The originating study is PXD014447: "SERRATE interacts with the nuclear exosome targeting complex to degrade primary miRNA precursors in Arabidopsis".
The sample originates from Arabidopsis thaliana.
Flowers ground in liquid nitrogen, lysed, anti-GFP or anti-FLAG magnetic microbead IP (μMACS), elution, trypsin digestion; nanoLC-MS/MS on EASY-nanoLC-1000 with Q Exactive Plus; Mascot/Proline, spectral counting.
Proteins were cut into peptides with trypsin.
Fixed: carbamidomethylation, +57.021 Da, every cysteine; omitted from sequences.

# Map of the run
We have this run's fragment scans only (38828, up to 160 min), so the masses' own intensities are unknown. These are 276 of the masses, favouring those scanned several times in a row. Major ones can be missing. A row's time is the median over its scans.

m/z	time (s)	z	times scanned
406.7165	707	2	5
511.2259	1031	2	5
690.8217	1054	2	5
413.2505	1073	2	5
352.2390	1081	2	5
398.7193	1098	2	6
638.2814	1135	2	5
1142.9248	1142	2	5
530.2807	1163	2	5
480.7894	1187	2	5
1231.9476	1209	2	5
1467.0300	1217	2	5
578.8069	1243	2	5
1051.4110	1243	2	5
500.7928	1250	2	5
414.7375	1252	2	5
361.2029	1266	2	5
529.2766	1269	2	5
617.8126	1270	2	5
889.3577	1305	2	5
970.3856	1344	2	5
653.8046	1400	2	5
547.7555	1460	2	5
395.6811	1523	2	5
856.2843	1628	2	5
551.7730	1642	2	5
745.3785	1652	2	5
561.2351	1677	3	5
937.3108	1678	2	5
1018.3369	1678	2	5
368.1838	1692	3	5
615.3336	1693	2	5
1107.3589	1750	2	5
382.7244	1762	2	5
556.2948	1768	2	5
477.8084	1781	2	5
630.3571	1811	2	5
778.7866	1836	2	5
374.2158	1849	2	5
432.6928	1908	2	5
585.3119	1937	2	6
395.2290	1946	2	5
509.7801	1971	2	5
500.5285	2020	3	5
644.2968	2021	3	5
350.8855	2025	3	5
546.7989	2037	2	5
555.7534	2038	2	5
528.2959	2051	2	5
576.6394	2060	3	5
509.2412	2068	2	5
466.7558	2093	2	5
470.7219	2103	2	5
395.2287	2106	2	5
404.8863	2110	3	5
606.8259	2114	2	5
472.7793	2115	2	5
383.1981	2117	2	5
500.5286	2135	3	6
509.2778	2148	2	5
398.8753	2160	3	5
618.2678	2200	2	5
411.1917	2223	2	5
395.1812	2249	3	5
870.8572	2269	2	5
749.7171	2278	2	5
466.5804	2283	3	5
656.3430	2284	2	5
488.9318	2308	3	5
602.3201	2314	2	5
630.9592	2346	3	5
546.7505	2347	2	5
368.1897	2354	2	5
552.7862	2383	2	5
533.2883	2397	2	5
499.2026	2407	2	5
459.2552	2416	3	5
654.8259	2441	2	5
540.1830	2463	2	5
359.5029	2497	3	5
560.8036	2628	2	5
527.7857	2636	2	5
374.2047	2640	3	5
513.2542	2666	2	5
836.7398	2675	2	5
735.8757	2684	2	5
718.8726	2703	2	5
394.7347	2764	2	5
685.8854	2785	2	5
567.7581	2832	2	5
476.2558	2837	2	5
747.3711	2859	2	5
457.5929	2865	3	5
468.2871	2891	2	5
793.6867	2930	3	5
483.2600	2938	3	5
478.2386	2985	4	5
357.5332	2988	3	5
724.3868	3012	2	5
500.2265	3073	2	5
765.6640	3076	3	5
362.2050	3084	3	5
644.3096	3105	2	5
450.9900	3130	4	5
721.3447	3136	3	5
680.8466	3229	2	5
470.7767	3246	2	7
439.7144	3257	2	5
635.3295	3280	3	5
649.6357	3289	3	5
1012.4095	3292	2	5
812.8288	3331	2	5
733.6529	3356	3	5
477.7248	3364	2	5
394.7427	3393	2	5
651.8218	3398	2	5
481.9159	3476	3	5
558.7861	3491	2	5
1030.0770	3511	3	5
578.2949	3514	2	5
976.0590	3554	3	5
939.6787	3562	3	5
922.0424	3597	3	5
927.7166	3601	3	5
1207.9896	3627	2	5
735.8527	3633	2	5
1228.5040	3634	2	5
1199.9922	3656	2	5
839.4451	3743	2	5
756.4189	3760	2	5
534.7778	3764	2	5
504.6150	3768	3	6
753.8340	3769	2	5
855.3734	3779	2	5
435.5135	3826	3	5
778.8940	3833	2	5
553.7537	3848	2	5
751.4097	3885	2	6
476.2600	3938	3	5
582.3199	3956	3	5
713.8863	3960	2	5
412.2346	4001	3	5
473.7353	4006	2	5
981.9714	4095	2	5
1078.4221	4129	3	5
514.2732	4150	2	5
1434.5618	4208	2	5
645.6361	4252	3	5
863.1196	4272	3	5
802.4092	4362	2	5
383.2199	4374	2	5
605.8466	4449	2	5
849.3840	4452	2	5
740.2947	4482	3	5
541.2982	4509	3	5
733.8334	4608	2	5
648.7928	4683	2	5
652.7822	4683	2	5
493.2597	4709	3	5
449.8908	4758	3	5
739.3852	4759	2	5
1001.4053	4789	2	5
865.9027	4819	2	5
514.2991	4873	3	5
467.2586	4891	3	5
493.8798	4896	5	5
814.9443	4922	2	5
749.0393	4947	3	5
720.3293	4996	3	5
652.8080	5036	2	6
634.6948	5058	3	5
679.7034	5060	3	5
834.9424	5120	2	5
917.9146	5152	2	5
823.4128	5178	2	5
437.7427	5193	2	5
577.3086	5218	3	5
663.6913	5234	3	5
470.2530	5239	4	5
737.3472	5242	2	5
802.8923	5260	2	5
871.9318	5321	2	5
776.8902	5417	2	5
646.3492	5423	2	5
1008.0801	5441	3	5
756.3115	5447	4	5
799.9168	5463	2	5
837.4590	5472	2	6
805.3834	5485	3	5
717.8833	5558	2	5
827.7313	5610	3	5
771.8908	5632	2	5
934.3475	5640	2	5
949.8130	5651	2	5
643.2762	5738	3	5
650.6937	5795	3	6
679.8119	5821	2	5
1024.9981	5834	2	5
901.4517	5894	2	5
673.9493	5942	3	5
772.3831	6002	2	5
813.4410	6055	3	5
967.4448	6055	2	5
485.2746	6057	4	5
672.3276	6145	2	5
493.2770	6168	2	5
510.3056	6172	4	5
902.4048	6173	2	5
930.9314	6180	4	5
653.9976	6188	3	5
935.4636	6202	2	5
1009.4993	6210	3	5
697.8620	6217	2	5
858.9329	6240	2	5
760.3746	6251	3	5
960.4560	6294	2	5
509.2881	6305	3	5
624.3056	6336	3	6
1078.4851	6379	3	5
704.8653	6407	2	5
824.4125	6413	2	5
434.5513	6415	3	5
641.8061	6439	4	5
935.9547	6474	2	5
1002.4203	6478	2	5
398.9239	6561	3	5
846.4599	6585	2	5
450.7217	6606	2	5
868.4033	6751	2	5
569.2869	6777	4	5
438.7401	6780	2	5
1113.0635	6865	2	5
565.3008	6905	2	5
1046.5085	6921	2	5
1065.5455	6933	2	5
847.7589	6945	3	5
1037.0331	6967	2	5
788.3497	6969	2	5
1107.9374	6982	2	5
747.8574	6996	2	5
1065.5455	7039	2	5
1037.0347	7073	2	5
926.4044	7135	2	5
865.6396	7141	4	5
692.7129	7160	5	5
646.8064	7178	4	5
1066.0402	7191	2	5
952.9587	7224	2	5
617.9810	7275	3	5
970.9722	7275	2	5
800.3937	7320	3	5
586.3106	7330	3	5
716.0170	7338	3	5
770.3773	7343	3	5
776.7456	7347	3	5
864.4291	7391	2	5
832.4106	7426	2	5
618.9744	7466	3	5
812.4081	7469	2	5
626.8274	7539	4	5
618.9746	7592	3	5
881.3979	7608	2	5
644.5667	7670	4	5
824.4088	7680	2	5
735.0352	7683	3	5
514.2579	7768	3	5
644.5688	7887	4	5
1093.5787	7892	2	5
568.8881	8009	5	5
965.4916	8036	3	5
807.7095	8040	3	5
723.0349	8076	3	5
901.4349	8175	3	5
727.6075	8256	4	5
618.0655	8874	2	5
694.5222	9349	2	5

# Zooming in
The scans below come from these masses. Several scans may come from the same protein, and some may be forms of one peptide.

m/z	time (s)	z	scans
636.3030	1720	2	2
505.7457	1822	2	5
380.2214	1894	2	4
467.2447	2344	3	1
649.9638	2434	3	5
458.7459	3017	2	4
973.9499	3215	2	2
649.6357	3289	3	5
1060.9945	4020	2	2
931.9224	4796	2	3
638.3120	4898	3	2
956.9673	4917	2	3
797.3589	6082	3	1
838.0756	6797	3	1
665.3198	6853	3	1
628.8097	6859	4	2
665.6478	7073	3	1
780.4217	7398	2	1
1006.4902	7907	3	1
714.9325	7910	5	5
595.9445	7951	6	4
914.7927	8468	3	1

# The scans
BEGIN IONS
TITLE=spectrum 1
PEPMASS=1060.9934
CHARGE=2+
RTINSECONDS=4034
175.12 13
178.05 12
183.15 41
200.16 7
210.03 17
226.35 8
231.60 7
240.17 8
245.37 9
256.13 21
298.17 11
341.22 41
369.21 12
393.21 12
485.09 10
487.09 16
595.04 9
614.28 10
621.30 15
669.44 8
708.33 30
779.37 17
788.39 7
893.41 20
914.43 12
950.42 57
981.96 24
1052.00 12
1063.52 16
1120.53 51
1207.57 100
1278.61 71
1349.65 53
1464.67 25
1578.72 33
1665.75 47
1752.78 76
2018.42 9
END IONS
Candidate: TGPISSNDAASGLGNASSGGSSAR (0.99)
Source protein: DEAD-box ATP-dependent RNA helicase 46 (RH46, Q9LYJ9)
What each peak is:
m/z 175.12: y(1)
m/z 621.30: y(7)
m/z 708.33: y(8)
m/z 779.37: y(9)
m/z 893.41: y(10)
m/z 1063.52: y(12)
m/z 1120.53: y(13)
m/z 1207.57: y(14)
m/z 1278.61: y(15)
m/z 1349.65: y(16)
m/z 1464.67: y(17)
m/z 1578.72: y(18)
m/z 1665.75: y(19)
m/z 1752.78: y(20)
m/z 981.96: y(22) 2+
m/z 256.13: b(3)
m/z 369.21: b(4)
m/z 914.43: b(10)
m/z 341.22: a(4)
m/z 1052.00: precursor-H2O 2+
m/z 298.17: internal PIS
m/z 614.28: internal PISSND

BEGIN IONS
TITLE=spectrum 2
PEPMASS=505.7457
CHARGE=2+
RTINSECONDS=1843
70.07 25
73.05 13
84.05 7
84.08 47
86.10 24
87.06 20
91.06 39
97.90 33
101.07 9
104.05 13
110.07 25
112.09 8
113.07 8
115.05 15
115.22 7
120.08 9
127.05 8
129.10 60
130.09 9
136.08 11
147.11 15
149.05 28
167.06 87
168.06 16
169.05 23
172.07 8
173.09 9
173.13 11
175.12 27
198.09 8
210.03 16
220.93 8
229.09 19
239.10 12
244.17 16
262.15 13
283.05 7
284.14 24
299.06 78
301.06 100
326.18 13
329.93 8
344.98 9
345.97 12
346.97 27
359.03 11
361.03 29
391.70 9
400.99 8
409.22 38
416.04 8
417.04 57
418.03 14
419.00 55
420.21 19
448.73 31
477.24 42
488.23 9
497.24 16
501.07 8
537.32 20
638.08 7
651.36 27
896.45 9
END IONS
Candidate: GGGGMNKFSR (0.99)
Source protein: DEAD-box ATP-dependent RNA helicase 14 (RH14, Q8H136)
What each peak is:
m/z 175.12: y(1)
m/z 262.15: y(2)
m/z 409.22: y(3)
m/z 537.32: y(4)
m/z 651.36: y(5)
m/z 326.18: y(5) 2+
m/z 391.70: y(6) 2+
m/z 420.21: y(7) 2+
m/z 896.45: y(8)
m/z 448.73: y(8) 2+
m/z 477.24: y(9) 2+
m/z 115.05: b(2)
m/z 172.07: b(3)
m/z 229.09: b(4)
m/z 87.06: a(2)
m/z 497.24: precursor-NH3 2+
m/z 84.08: immonium K-NH3
m/z 104.05: immonium M
m/z 112.09: immonium R-NH3
m/z 120.08: immonium F

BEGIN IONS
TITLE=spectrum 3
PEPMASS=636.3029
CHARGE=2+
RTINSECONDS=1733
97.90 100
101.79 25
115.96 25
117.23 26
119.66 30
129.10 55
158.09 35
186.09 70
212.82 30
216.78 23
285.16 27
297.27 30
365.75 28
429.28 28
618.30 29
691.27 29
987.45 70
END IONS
Candidate: NAVSTDEHVGSR (0.60)
Source protein: Cyclin-T1-5 (CYCT1-5, Q9FKE6), if the peptide is right
What each peak is:
m/z 987.45: y(9)
m/z 186.09: b(2)
m/z 285.16: b(3)
m/z 158.09: a(2)

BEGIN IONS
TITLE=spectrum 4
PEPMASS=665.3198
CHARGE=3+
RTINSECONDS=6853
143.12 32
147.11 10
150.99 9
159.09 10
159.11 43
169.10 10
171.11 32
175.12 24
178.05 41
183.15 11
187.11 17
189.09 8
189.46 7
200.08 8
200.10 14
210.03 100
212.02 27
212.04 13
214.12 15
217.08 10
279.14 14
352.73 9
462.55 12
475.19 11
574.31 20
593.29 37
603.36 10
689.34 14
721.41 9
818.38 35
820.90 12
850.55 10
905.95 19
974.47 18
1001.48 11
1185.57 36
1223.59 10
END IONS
Candidate: AVVNYDFPNGVEDYVHR (0.90)
Source protein: DEAD-box ATP-dependent RNA helicase 14 (RH14, Q8H136)
What each peak is:
m/z 175.12: y(1)
m/z 574.31: y(4)
m/z 689.34: y(5)
m/z 818.38: y(6)
m/z 974.47: y(8)
m/z 1185.57: y(10)
m/z 593.29: y(10) 2+
m/z 171.11: b(2)
m/z 143.12: a(2)

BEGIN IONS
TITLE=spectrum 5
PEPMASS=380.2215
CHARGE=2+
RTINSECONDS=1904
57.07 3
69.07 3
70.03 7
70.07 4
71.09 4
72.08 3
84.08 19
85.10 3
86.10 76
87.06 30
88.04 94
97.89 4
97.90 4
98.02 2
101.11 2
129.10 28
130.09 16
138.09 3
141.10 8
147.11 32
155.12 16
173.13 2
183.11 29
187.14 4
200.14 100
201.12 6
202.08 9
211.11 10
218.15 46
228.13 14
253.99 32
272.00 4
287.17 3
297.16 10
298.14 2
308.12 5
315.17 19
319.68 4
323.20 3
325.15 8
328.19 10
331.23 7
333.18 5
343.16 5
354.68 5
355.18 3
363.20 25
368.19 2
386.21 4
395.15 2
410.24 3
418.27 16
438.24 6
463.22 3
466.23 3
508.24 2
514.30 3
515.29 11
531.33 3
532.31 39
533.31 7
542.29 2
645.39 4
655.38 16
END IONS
Candidate: NLNSIAK (0.99)
Source protein: Non-specific lipid-transfer protein 1 (LTP1, Q42589)
What each peak is:
m/z 147.11: y(1)
m/z 218.15: y(2)
m/z 331.23: y(3)
m/z 418.27: y(4)
m/z 532.31: y(5)
m/z 645.39: y(6)
m/z 323.20: y(6) 2+
m/z 228.13: b(2)
m/z 542.29: b(5)
m/z 129.10: y(1)-H2O
m/z 130.09: y(1)-NH3
m/z 201.12: y(2)-NH3
m/z 514.30: y(5)-H2O
m/z 515.29: y(5)-NH3
m/z 211.11: b(2)-NH3
m/z 325.15: b(3)-NH3
m/z 87.06: a(1)
m/z 200.14: a(2)
m/z 202.08: internal NS
m/z 297.16: internal LNS-H2O
m/z 315.17: internal LNS
m/z 386.21: internal NSIA
m/z 84.08: immonium K-NH3
m/z 86.10: immonium L/I
m/z 101.11: immonium K

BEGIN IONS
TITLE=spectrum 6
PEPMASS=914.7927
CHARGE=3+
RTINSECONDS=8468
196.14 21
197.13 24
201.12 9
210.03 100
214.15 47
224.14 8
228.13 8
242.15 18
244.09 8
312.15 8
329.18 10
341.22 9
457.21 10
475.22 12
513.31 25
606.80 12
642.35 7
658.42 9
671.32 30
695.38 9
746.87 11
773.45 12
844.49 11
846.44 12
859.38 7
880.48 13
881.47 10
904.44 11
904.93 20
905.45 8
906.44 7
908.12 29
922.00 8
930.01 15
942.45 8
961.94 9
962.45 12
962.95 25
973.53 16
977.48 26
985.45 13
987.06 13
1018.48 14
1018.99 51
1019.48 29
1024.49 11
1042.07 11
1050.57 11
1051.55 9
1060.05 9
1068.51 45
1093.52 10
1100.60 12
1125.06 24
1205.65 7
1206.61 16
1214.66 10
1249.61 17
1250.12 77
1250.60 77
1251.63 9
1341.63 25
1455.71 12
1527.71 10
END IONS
Candidate: QISYLVLDEADRMLDMGFEPQIR selected as M+3 (0.90)
Source protein: DEAD-box ATP-dependent RNA helicase 14 (RH14, Q8H136)
What each peak is:
m/z 513.31: y(4)
m/z 642.35: y(5)
m/z 846.44: y(7)
m/z 977.48: y(8)
m/z 746.87: y(12) 2+
m/z 904.44: y(15) 2+
m/z 961.94: y(16) 2+
m/z 1018.48: y(17) 2+
m/z 1249.61: y(21) 2+
m/z 242.15: b(2)
m/z 329.18: b(3)
m/z 224.14: b(2)-H2O
m/z 312.15: b(3)-NH3
m/z 475.22: b(4)-NH3
m/z 214.15: a(2)
m/z 908.12: precursor-NH3 3+
m/z 1250.12: y(21) 2+ iso1

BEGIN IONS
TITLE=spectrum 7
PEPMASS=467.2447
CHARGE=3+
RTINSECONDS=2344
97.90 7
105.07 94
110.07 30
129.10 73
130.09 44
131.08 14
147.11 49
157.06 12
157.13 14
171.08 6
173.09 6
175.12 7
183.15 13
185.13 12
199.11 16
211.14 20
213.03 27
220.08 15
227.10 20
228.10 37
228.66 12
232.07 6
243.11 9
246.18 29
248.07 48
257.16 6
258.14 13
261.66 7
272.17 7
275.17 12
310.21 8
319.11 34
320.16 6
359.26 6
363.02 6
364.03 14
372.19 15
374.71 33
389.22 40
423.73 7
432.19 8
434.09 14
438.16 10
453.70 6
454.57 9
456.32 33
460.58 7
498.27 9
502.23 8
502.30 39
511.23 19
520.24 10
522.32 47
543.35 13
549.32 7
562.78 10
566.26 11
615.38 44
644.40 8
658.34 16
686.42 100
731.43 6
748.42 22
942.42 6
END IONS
Candidate: EKDDLDPEPLVK selected as M+2 (0.60); else KYSGLCRM[+15.9949]LQK (0.10)
More than one peptide fits the precursor and some of the fragments.
Source protein: Uncharacterized protein (At3g21680, Q3EB28), if the peptide is right
What each peak is for the first candidate:
m/z 147.11: y(1)
m/z 246.18: y(2)
m/z 359.26: y(3)
m/z 456.32: y(4)
m/z 228.66: y(4) 2+
m/z 258.14: b(2)
m/z 942.42: b(8)
m/z 520.24: b(9) 2+
m/z 129.10: y(1)-H2O
m/z 130.09: y(1)-NH3
m/z 511.23: b(9)-H2O 2+
m/z 460.58: precursor-H2O 3+

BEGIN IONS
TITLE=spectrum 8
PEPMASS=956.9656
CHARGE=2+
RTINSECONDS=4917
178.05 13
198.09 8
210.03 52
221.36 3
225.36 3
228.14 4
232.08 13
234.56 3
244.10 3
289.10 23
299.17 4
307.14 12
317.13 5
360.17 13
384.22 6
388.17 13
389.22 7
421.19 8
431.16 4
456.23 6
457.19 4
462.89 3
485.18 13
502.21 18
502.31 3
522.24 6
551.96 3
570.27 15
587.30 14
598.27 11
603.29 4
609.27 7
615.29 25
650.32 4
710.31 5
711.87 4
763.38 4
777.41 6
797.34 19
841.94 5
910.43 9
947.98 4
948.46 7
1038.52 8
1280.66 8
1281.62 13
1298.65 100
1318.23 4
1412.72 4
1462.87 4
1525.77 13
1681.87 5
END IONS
Candidate: ACGVNIPYKISTSTNCK (0.99)
Source protein: Non-specific lipid-transfer protein 1 (LTP1, Q42589)
What each peak is:
m/z 307.14: y(2)
m/z 421.19: y(3)
m/z 522.24: y(4)
m/z 609.27: y(5)
m/z 710.31: y(6)
m/z 797.34: y(7)
m/z 910.43: y(8)
m/z 1038.52: y(9)
m/z 1298.65: y(11)
m/z 1525.77: y(13)
m/z 763.38: y(13) 2+
m/z 1681.87: y(15)
m/z 232.08: b(2)
m/z 289.10: b(3)
m/z 388.17: b(4)
m/z 502.21: b(5)
m/z 615.29: b(6)
m/z 1280.66: y(11)-H2O
m/z 1281.62: y(11)-NH3
m/z 485.18: b(5)-NH3
m/z 598.27: b(6)-NH3
m/z 360.17: a(4)
m/z 587.30: a(6)
m/z 948.46: precursor-NH3 2+
m/z 228.14: internal NI
m/z 317.13: internal CGV
m/z 384.22: internal GVNI
m/z 389.22: internal PYK

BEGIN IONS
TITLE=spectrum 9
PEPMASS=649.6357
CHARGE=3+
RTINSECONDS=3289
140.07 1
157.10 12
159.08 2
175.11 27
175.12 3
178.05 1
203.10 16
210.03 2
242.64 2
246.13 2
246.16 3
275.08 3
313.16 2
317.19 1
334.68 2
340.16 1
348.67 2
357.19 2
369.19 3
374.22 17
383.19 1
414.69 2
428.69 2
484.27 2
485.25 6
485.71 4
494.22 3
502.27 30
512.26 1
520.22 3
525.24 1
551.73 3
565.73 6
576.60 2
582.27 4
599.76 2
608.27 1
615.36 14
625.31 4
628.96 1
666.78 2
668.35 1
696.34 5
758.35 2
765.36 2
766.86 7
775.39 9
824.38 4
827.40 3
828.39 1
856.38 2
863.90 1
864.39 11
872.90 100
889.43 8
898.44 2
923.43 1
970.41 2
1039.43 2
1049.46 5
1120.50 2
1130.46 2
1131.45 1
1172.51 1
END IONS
Candidate: TTPDRQQACNCIQGAAR (0.99)
Source protein: Non-specific lipid-transfer protein 1 (LTP1, Q42589)
What each peak is:
m/z 175.12: y(1)
m/z 246.16: y(2)
m/z 317.19: y(3)
m/z 374.22: y(4)
m/z 502.27: y(5)
m/z 615.36: y(6)
m/z 775.39: y(7)
m/z 889.43: y(8)
m/z 1049.46: y(9)
m/z 525.24: y(9) 2+
m/z 1120.50: y(10)
m/z 766.86: y(13) 2+
m/z 824.38: y(14) 2+
m/z 872.90: y(15) 2+
m/z 582.27: y(15) 3+
m/z 923.43: y(16) 2+
m/z 203.10: b(2)
m/z 827.40: b(7)
m/z 898.44: b(8)
m/z 1172.51: b(10)
m/z 666.78: b(11) 2+
m/z 357.19: y(4)-NH3
m/z 485.25: y(5)-NH3
m/z 863.90: y(15)-H2O 2+
m/z 864.39: y(15)-NH3 2+
m/z 175.11: a(2)
m/z 275.08: internal CN
m/z 369.19: internal PDR
m/z 484.27: internal RQQA
m/z 625.31: internal PDRQQ
m/z 696.34: internal PDRQQA

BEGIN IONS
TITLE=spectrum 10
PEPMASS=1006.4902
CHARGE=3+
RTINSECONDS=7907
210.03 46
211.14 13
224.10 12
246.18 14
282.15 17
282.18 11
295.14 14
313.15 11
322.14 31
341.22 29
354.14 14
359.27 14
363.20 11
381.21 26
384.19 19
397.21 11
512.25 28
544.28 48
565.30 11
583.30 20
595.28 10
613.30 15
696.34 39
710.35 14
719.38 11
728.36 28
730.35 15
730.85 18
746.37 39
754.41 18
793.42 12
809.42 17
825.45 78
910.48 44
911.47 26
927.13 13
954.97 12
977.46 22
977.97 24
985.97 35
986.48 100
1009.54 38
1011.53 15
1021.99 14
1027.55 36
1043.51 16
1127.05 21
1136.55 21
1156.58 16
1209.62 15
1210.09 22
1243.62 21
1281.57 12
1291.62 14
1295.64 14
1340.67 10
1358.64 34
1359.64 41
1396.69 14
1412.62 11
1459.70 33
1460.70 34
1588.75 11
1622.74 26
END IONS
Candidate: TGYLYFWNPETNVTQYERPASSAPPK selected as M+1 (0.90)
Source protein: DEAD-box ATP-dependent RNA helicase 46 (RH46, Q9LYJ9)
What each peak is:
m/z 341.22: y(3)
m/z 754.41: y(8)
m/z 986.48: y(18) 2+
m/z 1043.51: y(19) 2+
m/z 1136.55: y(20) 2+
m/z 1210.09: y(21) 2+
m/z 1291.62: y(22) 2+
m/z 322.14: b(3)
m/z 977.97: y(18)-NH3 2+

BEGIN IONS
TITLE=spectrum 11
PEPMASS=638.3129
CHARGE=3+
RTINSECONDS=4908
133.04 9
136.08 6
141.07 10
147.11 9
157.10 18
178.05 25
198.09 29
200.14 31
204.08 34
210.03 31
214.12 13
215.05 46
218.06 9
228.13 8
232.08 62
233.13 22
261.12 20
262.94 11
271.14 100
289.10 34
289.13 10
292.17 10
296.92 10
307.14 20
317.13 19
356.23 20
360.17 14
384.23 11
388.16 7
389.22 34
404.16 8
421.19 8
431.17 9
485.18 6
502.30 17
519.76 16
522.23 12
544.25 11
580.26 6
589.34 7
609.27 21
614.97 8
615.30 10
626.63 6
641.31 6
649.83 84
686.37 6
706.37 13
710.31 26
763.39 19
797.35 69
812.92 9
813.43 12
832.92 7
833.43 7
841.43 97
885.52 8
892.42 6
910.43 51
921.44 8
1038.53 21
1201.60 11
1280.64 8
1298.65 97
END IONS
The same neutral mass as scan 8, at another charge and at about the same time. Shared peaks include scan 8's y(4), y(5), y(6), y(7), y(8), y(9), y(11) and y(13) 2+.
Candidate: ACGVNIPYKISTSTNCK (0.99)
Source protein: Non-specific lipid-transfer protein 1 (LTP1, Q42589)
What each peak is:
m/z 147.11: y(1)
m/z 307.14: y(2)
m/z 421.19: y(3)
m/z 522.23: y(4)
m/z 609.27: y(5)
m/z 710.31: y(6)
m/z 797.35: y(7)
m/z 910.43: y(8)
m/z 1038.53: y(9)
m/z 519.76: y(9) 2+
m/z 1298.65: y(11)
m/z 649.83: y(11) 2+
m/z 706.37: y(12) 2+
m/z 763.39: y(13) 2+
m/z 812.92: y(14) 2+
m/z 841.43: y(15) 2+
m/z 921.44: y(16) 2+
m/z 232.08: b(2)
m/z 289.10: b(3)
m/z 388.16: b(4)
m/z 615.30: b(6)
m/z 289.13: y(2)-H2O
m/z 404.16: y(3)-NH3
m/z 892.42: y(8)-H2O
m/z 1280.64: y(11)-H2O
m/z 641.31: y(11)-NH3 2+
m/z 832.92: y(15)-NH3 2+
m/z 485.18: b(5)-NH3
m/z 204.08: a(2)
m/z 360.17: a(4)
m/z 157.10: internal GV
m/z 200.14: internal NI-CO
m/z 214.12: internal VN
m/z 218.06: internal CG
m/z 228.13: internal NI
m/z 233.13: internal PY-CO
m/z 261.12: internal PY
m/z 271.14: internal GVN
m/z 292.17: internal YK
m/z 317.13: internal CGV
m/z 384.23: internal GVNI
m/z 389.22: internal PYK
m/z 431.17: internal CGVN
m/z 502.30: internal IPYK
m/z 589.34: internal PYKIS
m/z 133.04: immonium C(cam)
m/z 136.08: immonium Y
m/z 813.43: y(14) 2+ iso1

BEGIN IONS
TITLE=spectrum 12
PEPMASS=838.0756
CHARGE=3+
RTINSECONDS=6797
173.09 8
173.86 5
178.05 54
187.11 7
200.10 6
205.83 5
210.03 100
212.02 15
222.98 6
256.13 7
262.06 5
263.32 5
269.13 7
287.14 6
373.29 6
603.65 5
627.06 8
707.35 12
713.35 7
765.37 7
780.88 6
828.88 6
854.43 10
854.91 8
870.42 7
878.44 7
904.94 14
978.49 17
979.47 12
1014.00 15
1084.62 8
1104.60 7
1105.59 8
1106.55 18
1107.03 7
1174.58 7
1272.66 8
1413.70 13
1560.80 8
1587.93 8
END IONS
Candidate: AGATGQAFTFFGDQDSKHASDLIK (0.90)
Source protein: DEAD-box ATP-dependent RNA helicase 14 (RH14, Q8H136)
What each peak is:
m/z 373.29: y(3)
m/z 1413.70: y(13)
m/z 707.35: y(13) 2+
m/z 1560.80: y(14)
m/z 780.88: y(14) 2+
m/z 854.43: y(15) 2+
m/z 904.94: y(16) 2+
m/z 978.49: y(17) 2+
m/z 1014.00: y(18) 2+
m/z 1106.55: y(20) 2+
m/z 200.10: b(3)
m/z 269.13: internal TGQ-H2O
m/z 287.14: internal TGQ

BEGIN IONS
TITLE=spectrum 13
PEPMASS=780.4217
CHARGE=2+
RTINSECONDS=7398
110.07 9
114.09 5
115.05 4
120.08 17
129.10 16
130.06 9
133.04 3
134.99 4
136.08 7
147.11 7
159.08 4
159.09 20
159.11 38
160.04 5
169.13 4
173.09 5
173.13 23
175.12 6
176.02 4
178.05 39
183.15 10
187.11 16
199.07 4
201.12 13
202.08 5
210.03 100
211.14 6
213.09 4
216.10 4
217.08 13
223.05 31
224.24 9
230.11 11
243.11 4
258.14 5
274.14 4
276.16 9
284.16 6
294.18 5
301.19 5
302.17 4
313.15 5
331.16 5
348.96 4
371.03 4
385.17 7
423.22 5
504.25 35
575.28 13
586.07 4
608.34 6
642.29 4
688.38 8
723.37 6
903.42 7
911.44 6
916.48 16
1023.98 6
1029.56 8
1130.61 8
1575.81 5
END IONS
Candidate: SITQTIEVLAPMEK (0.99)
Source protein: DEAD-box ATP-dependent RNA helicase 46 (RH46, Q9LYJ9)
What each peak is:
m/z 147.11: y(1)
m/z 276.16: y(2)
m/z 504.25: y(4)
m/z 575.28: y(5)
m/z 688.38: y(6)
m/z 916.48: y(8)
m/z 1029.56: y(9)
m/z 1130.61: y(10)
m/z 201.12: b(2)
m/z 302.17: b(3)
m/z 129.10: y(1)-H2O
m/z 258.14: y(2)-H2O
m/z 284.16: b(3)-H2O
m/z 173.13: a(2)
m/z 313.15: internal TQT-H2O
m/z 331.16: internal TQT

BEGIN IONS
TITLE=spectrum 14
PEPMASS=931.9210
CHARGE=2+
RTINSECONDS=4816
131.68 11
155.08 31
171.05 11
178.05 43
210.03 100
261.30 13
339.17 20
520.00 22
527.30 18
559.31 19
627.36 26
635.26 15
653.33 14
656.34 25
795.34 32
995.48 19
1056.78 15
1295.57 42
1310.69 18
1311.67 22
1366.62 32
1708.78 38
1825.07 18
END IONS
Candidate: GPPSSAAGNELSPEAYCR (0.90)
Source protein: DEAD-box ATP-dependent RNA helicase 46 (RH46, Q9LYJ9)
What each peak is:
m/z 795.34: y(6)
m/z 1295.57: y(11)
m/z 1366.62: y(12)
m/z 1708.78: y(16)
m/z 155.08: b(2)
m/z 339.17: b(4)

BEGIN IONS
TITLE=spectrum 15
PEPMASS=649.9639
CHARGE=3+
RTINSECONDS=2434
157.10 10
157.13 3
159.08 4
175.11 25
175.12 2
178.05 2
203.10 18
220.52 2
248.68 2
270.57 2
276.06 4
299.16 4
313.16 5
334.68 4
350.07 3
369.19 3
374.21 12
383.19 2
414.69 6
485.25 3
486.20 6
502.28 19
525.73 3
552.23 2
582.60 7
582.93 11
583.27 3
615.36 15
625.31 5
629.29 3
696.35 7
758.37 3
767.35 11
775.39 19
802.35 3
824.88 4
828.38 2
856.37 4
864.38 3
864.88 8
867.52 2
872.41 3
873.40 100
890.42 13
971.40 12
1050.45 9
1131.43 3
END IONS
Against scan 9, this peptide measures about 0.98 Da heavier. Shared peaks include scan 9's b(2), y(1), y(4), y(5), y(6) and y(7). Moved by the same mass, divided by the ion's charge: scan 9's y(8) to 890.42, y(9) to 1050.45, y(9) 2+ to 525.73, y(13) 2+ to 767.35, y(15) 2+ to 873.40.
Candidate: TTPDRQQACN[+0.9840]CIQGAAR (0.98)
Source protein: Non-specific lipid-transfer protein 1 (LTP1, Q42589)
What each peak is:
m/z 175.12: y(1)
m/z 374.21: y(4)
m/z 502.28: y(5)
m/z 615.36: y(6)
m/z 775.39: y(7)
m/z 890.42: y(8)
m/z 1050.45: y(9)
m/z 525.73: y(9) 2+
m/z 767.35: y(13) 2+
m/z 873.40: y(15) 2+
m/z 582.60: y(15) 3+
m/z 203.10: b(2)
m/z 485.25: y(5)-NH3
m/z 758.37: y(7)-NH3
m/z 864.38: y(15)-H2O 2+
m/z 864.88: y(15)-NH3 2+
m/z 175.11: a(2)
m/z 276.06: internal CN[+0.9840]
m/z 369.19: internal PDR
m/z 625.31: internal PDRQQ
m/z 696.35: internal PDRQQA
m/z 582.93: y(15) 3+ iso1

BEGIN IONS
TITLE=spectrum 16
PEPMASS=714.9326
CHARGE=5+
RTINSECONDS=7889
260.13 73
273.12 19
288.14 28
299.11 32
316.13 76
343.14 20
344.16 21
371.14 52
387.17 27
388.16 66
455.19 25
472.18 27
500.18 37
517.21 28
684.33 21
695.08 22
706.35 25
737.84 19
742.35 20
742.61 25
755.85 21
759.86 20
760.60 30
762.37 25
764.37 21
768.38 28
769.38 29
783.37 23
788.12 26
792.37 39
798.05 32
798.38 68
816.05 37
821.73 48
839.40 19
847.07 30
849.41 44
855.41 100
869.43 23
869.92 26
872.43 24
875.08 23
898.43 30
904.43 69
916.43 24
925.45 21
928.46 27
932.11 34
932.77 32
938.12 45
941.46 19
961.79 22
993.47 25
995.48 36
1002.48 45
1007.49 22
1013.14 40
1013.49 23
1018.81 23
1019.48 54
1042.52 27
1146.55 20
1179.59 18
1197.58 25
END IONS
Candidate: SNWEAGNTFTCSVLHEGLHNHHTEKSLSHSPG (0.90)
What each peak is:
m/z 260.13: y(3)
m/z 684.33: y(7)
m/z 941.46: y(9)
m/z 1042.52: y(10)
m/z 1179.59: y(11)
m/z 869.43: y(16) 2+
m/z 1002.48: y(18) 2+
m/z 706.35: y(19) 3+
m/z 768.38: y(21) 3+
m/z 821.73: y(22) 3+
m/z 855.41: y(23) 3+
m/z 904.43: y(24) 3+
m/z 938.12: y(25) 3+
m/z 1018.81: y(28) 3+
m/z 388.16: b(3)
m/z 517.21: b(4)
m/z 925.45: y(17)-NH3 2+
m/z 993.47: y(18)-H2O 2+
m/z 371.14: b(3)-NH3
m/z 500.18: b(4)-NH3
m/z 273.12: internal GNT
m/z 344.16: internal AGNT
m/z 387.17: internal WEA

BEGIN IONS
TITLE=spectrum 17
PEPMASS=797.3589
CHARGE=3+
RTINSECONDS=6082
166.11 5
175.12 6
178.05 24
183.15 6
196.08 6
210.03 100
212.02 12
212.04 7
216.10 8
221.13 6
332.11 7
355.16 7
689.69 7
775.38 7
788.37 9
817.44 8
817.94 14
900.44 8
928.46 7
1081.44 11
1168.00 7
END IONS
Candidate: no peptide assigned

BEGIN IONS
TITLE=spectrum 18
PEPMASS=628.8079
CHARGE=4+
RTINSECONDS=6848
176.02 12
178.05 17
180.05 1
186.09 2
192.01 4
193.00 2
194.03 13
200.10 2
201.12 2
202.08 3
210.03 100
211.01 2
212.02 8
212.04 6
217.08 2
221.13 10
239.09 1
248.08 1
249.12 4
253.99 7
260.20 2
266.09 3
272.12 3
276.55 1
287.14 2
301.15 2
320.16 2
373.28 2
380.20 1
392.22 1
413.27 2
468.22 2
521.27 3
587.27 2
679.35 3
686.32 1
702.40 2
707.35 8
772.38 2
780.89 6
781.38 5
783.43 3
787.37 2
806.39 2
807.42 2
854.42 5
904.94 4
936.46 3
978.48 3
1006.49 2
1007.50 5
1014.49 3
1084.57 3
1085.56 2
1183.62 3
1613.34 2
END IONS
Same neutral mass as scan 12, in a different charge state. Recurring here: scan 12's b(3), y(3), y(13) 2+, y(14) 2+, y(15) 2+, y(16) 2+ and y(17) 2+.
Candidate: AGATGQAFTFFGDQDSKHASDLIK (0.90)
Source protein: DEAD-box ATP-dependent RNA helicase 14 (RH14, Q8H136)
What each peak is:
m/z 260.20: y(2)
m/z 373.28: y(3)
m/z 783.43: y(7)
m/z 392.22: y(7) 2+
m/z 707.35: y(13) 2+
m/z 780.89: y(14) 2+
m/z 854.42: y(15) 2+
m/z 904.94: y(16) 2+
m/z 978.48: y(17) 2+
m/z 200.10: b(3)
m/z 301.15: b(4)
m/z 772.38: y(14)-NH3 2+
m/z 468.22: b(6)-H2O
m/z 686.32: b(8)-H2O
m/z 787.37: b(9)-H2O

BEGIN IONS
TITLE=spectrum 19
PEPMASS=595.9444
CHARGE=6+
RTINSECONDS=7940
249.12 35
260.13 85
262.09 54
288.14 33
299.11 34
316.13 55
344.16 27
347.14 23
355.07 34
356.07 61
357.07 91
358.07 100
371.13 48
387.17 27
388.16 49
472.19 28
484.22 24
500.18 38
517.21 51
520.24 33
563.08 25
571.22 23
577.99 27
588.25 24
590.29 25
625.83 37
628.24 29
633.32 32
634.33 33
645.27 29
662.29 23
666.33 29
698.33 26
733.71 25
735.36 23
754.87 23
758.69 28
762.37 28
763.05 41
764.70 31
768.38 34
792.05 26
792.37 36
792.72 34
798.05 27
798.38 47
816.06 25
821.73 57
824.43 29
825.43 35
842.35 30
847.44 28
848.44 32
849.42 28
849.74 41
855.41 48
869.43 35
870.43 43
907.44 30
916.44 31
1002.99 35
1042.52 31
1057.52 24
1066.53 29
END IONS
The same neutral mass as scan 16, in a different charge state. Recurring here: that scan's b(3), b(4), y(3), y(10), y(16) 2+, y(21) 3+, y(22) 3+ and y(23) 3+.
Candidate: SNWEAGNTFTCSVLHEGLHNHHTEKSLSHSPG (0.90)
What each peak is:
m/z 260.13: y(3)
m/z 484.22: y(5)
m/z 1042.52: y(10)
m/z 590.29: y(11) 2+
m/z 869.43: y(16) 2+
m/z 768.38: y(21) 3+
m/z 821.73: y(22) 3+
m/z 855.41: y(23) 3+
m/z 388.16: b(3)
m/z 517.21: b(4)
m/z 588.25: b(5)
m/z 645.27: b(6)
m/z 666.33: y(7)-H2O
m/z 371.13: b(3)-NH3
m/z 500.18: b(4)-NH3
m/z 571.22: b(5)-NH3
m/z 628.24: b(6)-NH3
m/z 842.35: b(8)-H2O
m/z 344.16: internal AGNT
m/z 347.14: internal CSV
m/z 387.17: internal WEA

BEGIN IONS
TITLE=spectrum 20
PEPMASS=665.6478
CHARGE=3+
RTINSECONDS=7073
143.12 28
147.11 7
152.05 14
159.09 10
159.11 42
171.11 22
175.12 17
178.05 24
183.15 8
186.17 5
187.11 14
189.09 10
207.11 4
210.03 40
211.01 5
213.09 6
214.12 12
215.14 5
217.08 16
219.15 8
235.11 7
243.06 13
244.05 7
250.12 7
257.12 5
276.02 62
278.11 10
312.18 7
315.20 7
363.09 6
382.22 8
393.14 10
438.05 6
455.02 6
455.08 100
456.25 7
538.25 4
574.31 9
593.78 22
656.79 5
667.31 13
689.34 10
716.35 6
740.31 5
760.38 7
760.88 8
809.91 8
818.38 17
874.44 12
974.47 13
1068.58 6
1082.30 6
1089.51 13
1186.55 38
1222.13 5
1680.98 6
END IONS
Relative to scan 4, the neutral mass is about 0.98 Da heavier. Recurring here: scan 4's b(2), y(1), y(4), y(5), y(6) and y(8). Shifted by that mass, divided by the ion's charge: scan 4's y(10) to 1186.55, y(10) 2+ to 593.78.
Candidate: AVVNYDFPN[+0.9840]GVEDYVHR (0.99)
Source protein: DEAD-box ATP-dependent RNA helicase 14 (RH14, Q8H136)
What each peak is:
m/z 175.12: y(1)
m/z 312.18: y(2)
m/z 574.31: y(4)
m/z 689.34: y(5)
m/z 818.38: y(6)
m/z 974.47: y(8)
m/z 1089.51: y(9)
m/z 1186.55: y(10)
m/z 593.78: y(10) 2+
m/z 667.31: y(11) 2+
m/z 171.11: b(2)
m/z 143.12: a(2)
m/z 393.14: internal NYD

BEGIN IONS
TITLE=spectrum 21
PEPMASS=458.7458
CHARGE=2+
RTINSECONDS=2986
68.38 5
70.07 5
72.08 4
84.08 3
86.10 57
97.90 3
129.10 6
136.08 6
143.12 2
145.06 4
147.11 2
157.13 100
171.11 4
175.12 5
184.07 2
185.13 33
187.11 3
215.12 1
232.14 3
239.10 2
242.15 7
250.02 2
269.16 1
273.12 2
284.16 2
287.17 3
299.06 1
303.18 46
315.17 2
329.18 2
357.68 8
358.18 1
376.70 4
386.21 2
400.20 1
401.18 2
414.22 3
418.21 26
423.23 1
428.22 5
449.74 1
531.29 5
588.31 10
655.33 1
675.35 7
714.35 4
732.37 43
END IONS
Candidate: ALGSGLN[+0.9840]AGR (0.99)
Source protein: Non-specific lipid-transfer protein 1 (LTP1, Q42589)
What each peak is:
m/z 175.12: y(1)
m/z 232.14: y(2)
m/z 303.18: y(3)
m/z 418.21: y(4)
m/z 531.29: y(5)
m/z 588.31: y(6)
m/z 675.35: y(7)
m/z 732.37: y(8)
m/z 423.23: y(9) 2+
m/z 185.13: b(2)
m/z 242.15: b(3)
m/z 386.21: b(5)
m/z 215.12: y(2)-NH3
m/z 400.20: y(4)-H2O
m/z 401.18: y(4)-NH3
m/z 714.35: y(8)-H2O
m/z 357.68: y(8)-H2O 2+
m/z 414.22: y(9)-H2O 2+
m/z 157.13: a(2)
m/z 449.74: precursor-H2O 2+
m/z 143.12: internal LG-CO
m/z 145.06: internal GS
m/z 171.11: internal LG
m/z 315.17: internal LGSG
m/z 86.10: immonium L/I

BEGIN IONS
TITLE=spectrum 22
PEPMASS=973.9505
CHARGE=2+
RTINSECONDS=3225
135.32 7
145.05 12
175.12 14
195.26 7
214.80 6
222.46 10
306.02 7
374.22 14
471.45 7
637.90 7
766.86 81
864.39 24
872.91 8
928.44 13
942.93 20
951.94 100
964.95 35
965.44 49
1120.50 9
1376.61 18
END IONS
The same neutral mass as scan 9, at another charge. The peaks in common include that scan's y(1), y(4), y(10), y(13) 2+ and y(15) 2+.
Candidate: TTPDRQQACNCIQGAAR (0.90)
Source protein: Non-specific lipid-transfer protein 1 (LTP1, Q42589)
What each peak is:
m/z 175.12: y(1)
m/z 374.22: y(4)
m/z 1120.50: y(10)
m/z 1376.61: y(12)
m/z 766.86: y(13) 2+
m/z 872.91: y(15) 2+
m/z 864.39: y(15)-NH3 2+
m/z 964.95: precursor-H2O 2+
m/z 965.44: precursor-NH3 2+

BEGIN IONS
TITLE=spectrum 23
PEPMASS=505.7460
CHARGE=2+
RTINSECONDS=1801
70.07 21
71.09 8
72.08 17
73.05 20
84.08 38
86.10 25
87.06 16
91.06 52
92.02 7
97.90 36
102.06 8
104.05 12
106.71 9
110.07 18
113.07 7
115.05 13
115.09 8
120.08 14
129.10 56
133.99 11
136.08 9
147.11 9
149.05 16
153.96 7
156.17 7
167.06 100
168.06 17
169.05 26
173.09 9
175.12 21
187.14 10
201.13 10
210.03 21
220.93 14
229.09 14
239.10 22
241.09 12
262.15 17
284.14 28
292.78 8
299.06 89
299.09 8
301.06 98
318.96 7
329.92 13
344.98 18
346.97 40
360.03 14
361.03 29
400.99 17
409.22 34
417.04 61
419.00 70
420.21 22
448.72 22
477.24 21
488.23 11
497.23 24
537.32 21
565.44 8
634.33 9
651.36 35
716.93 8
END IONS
Same precursor as scan 2. The peaks in common include scan 2's y(1), y(2), y(3), y(4), y(5), y(7) 2+, y(8) 2+ and y(9) 2+.
Candidate: GGGGMNKFSR (0.99)
Source protein: DEAD-box ATP-dependent RNA helicase 14 (RH14, Q8H136)
What each peak is:
m/z 175.12: y(1)
m/z 262.15: y(2)
m/z 409.22: y(3)
m/z 537.32: y(4)
m/z 651.36: y(5)
m/z 420.21: y(7) 2+
m/z 448.72: y(8) 2+
m/z 477.24: y(9) 2+
m/z 115.05: b(2)
m/z 229.09: b(4)
m/z 634.33: y(5)-NH3
m/z 87.06: a(2)
m/z 497.23: precursor-NH3 2+
m/z 84.08: immonium K-NH3
m/z 104.05: immonium M
m/z 120.08: immonium F

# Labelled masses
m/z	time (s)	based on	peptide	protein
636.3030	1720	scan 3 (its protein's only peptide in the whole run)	NAVSTDEHVGSR (uncertain)	CYCT1-5, if the peptide is right (rests on one peptide)
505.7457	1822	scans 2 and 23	GGGGMNKFSR	RH14
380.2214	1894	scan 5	NLNSIAK	LTP1
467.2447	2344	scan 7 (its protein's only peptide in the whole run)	EKDDLDPEPLVK selected as M+2 (uncertain)	Uncharacterized protein (Q3EB28), if the peptide is right (rests on one peptide)
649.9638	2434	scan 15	TTPDRQQACN[+0.9840]CIQGAAR	LTP1
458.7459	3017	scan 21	ALGSGLN[+0.9840]AGR	LTP1
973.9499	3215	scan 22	TTPDRQQACNCIQGAAR	LTP1
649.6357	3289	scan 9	TTPDRQQACNCIQGAAR	LTP1
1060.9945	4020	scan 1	TGPISSNDAASGLGNASSGGSSAR	RH46
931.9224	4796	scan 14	GPPSSAAGNELSPEAYCR	RH46
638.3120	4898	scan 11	ACGVNIPYKISTSTNCK	LTP1
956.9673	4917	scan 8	ACGVNIPYKISTSTNCK	LTP1
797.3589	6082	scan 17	unknown	-
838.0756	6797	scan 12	AGATGQAFTFFGDQDSKHASDLIK	RH14
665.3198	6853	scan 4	AVVNYDFPNGVEDYVHR	RH14
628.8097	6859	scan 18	AGATGQAFTFFGDQDSKHASDLIK	RH14
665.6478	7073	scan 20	AVVNYDFPN[+0.9840]GVEDYVHR	RH14
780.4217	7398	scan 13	SITQTIEVLAPMEK	RH46
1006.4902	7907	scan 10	TGYLYFWNPETNVTQYERPASSAPPK selected as M+1	RH46
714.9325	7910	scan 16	SNWEAGNTFTCSVLHEGLHNHHTEKSLSHSPG	-
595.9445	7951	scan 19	SNWEAGNTFTCSVLHEGLHNHHTEKSLSHSPG	-
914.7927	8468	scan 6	QISYLVLDEADRMLDMGFEPQIR selected as M+3	RH14

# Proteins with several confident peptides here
- Scans 1, 10, 13 and 14: 4 peptides of DEAD-box ATP-dependent RNA helicase 46 (RH46, Q9LYJ9). These scans cover residues 29-54, 104-145 and 379-392 of its 645 residues.
- Scans 2, 4, 6, 12, 18, 20 and 23: 4 peptides of DEAD-box ATP-dependent RNA helicase 14 (RH14, Q8H136). These scans cover residues 304-326, 473-489, 496-519 and 539-548 of its 619 residues.
- Scans 5, 8, 9, 11, 15, 21 and 22: 4 peptides of Non-specific lipid-transfer protein 1 (LTP1, Q42589). These scans cover residues 59-92 and 99-115 of its 118 residues.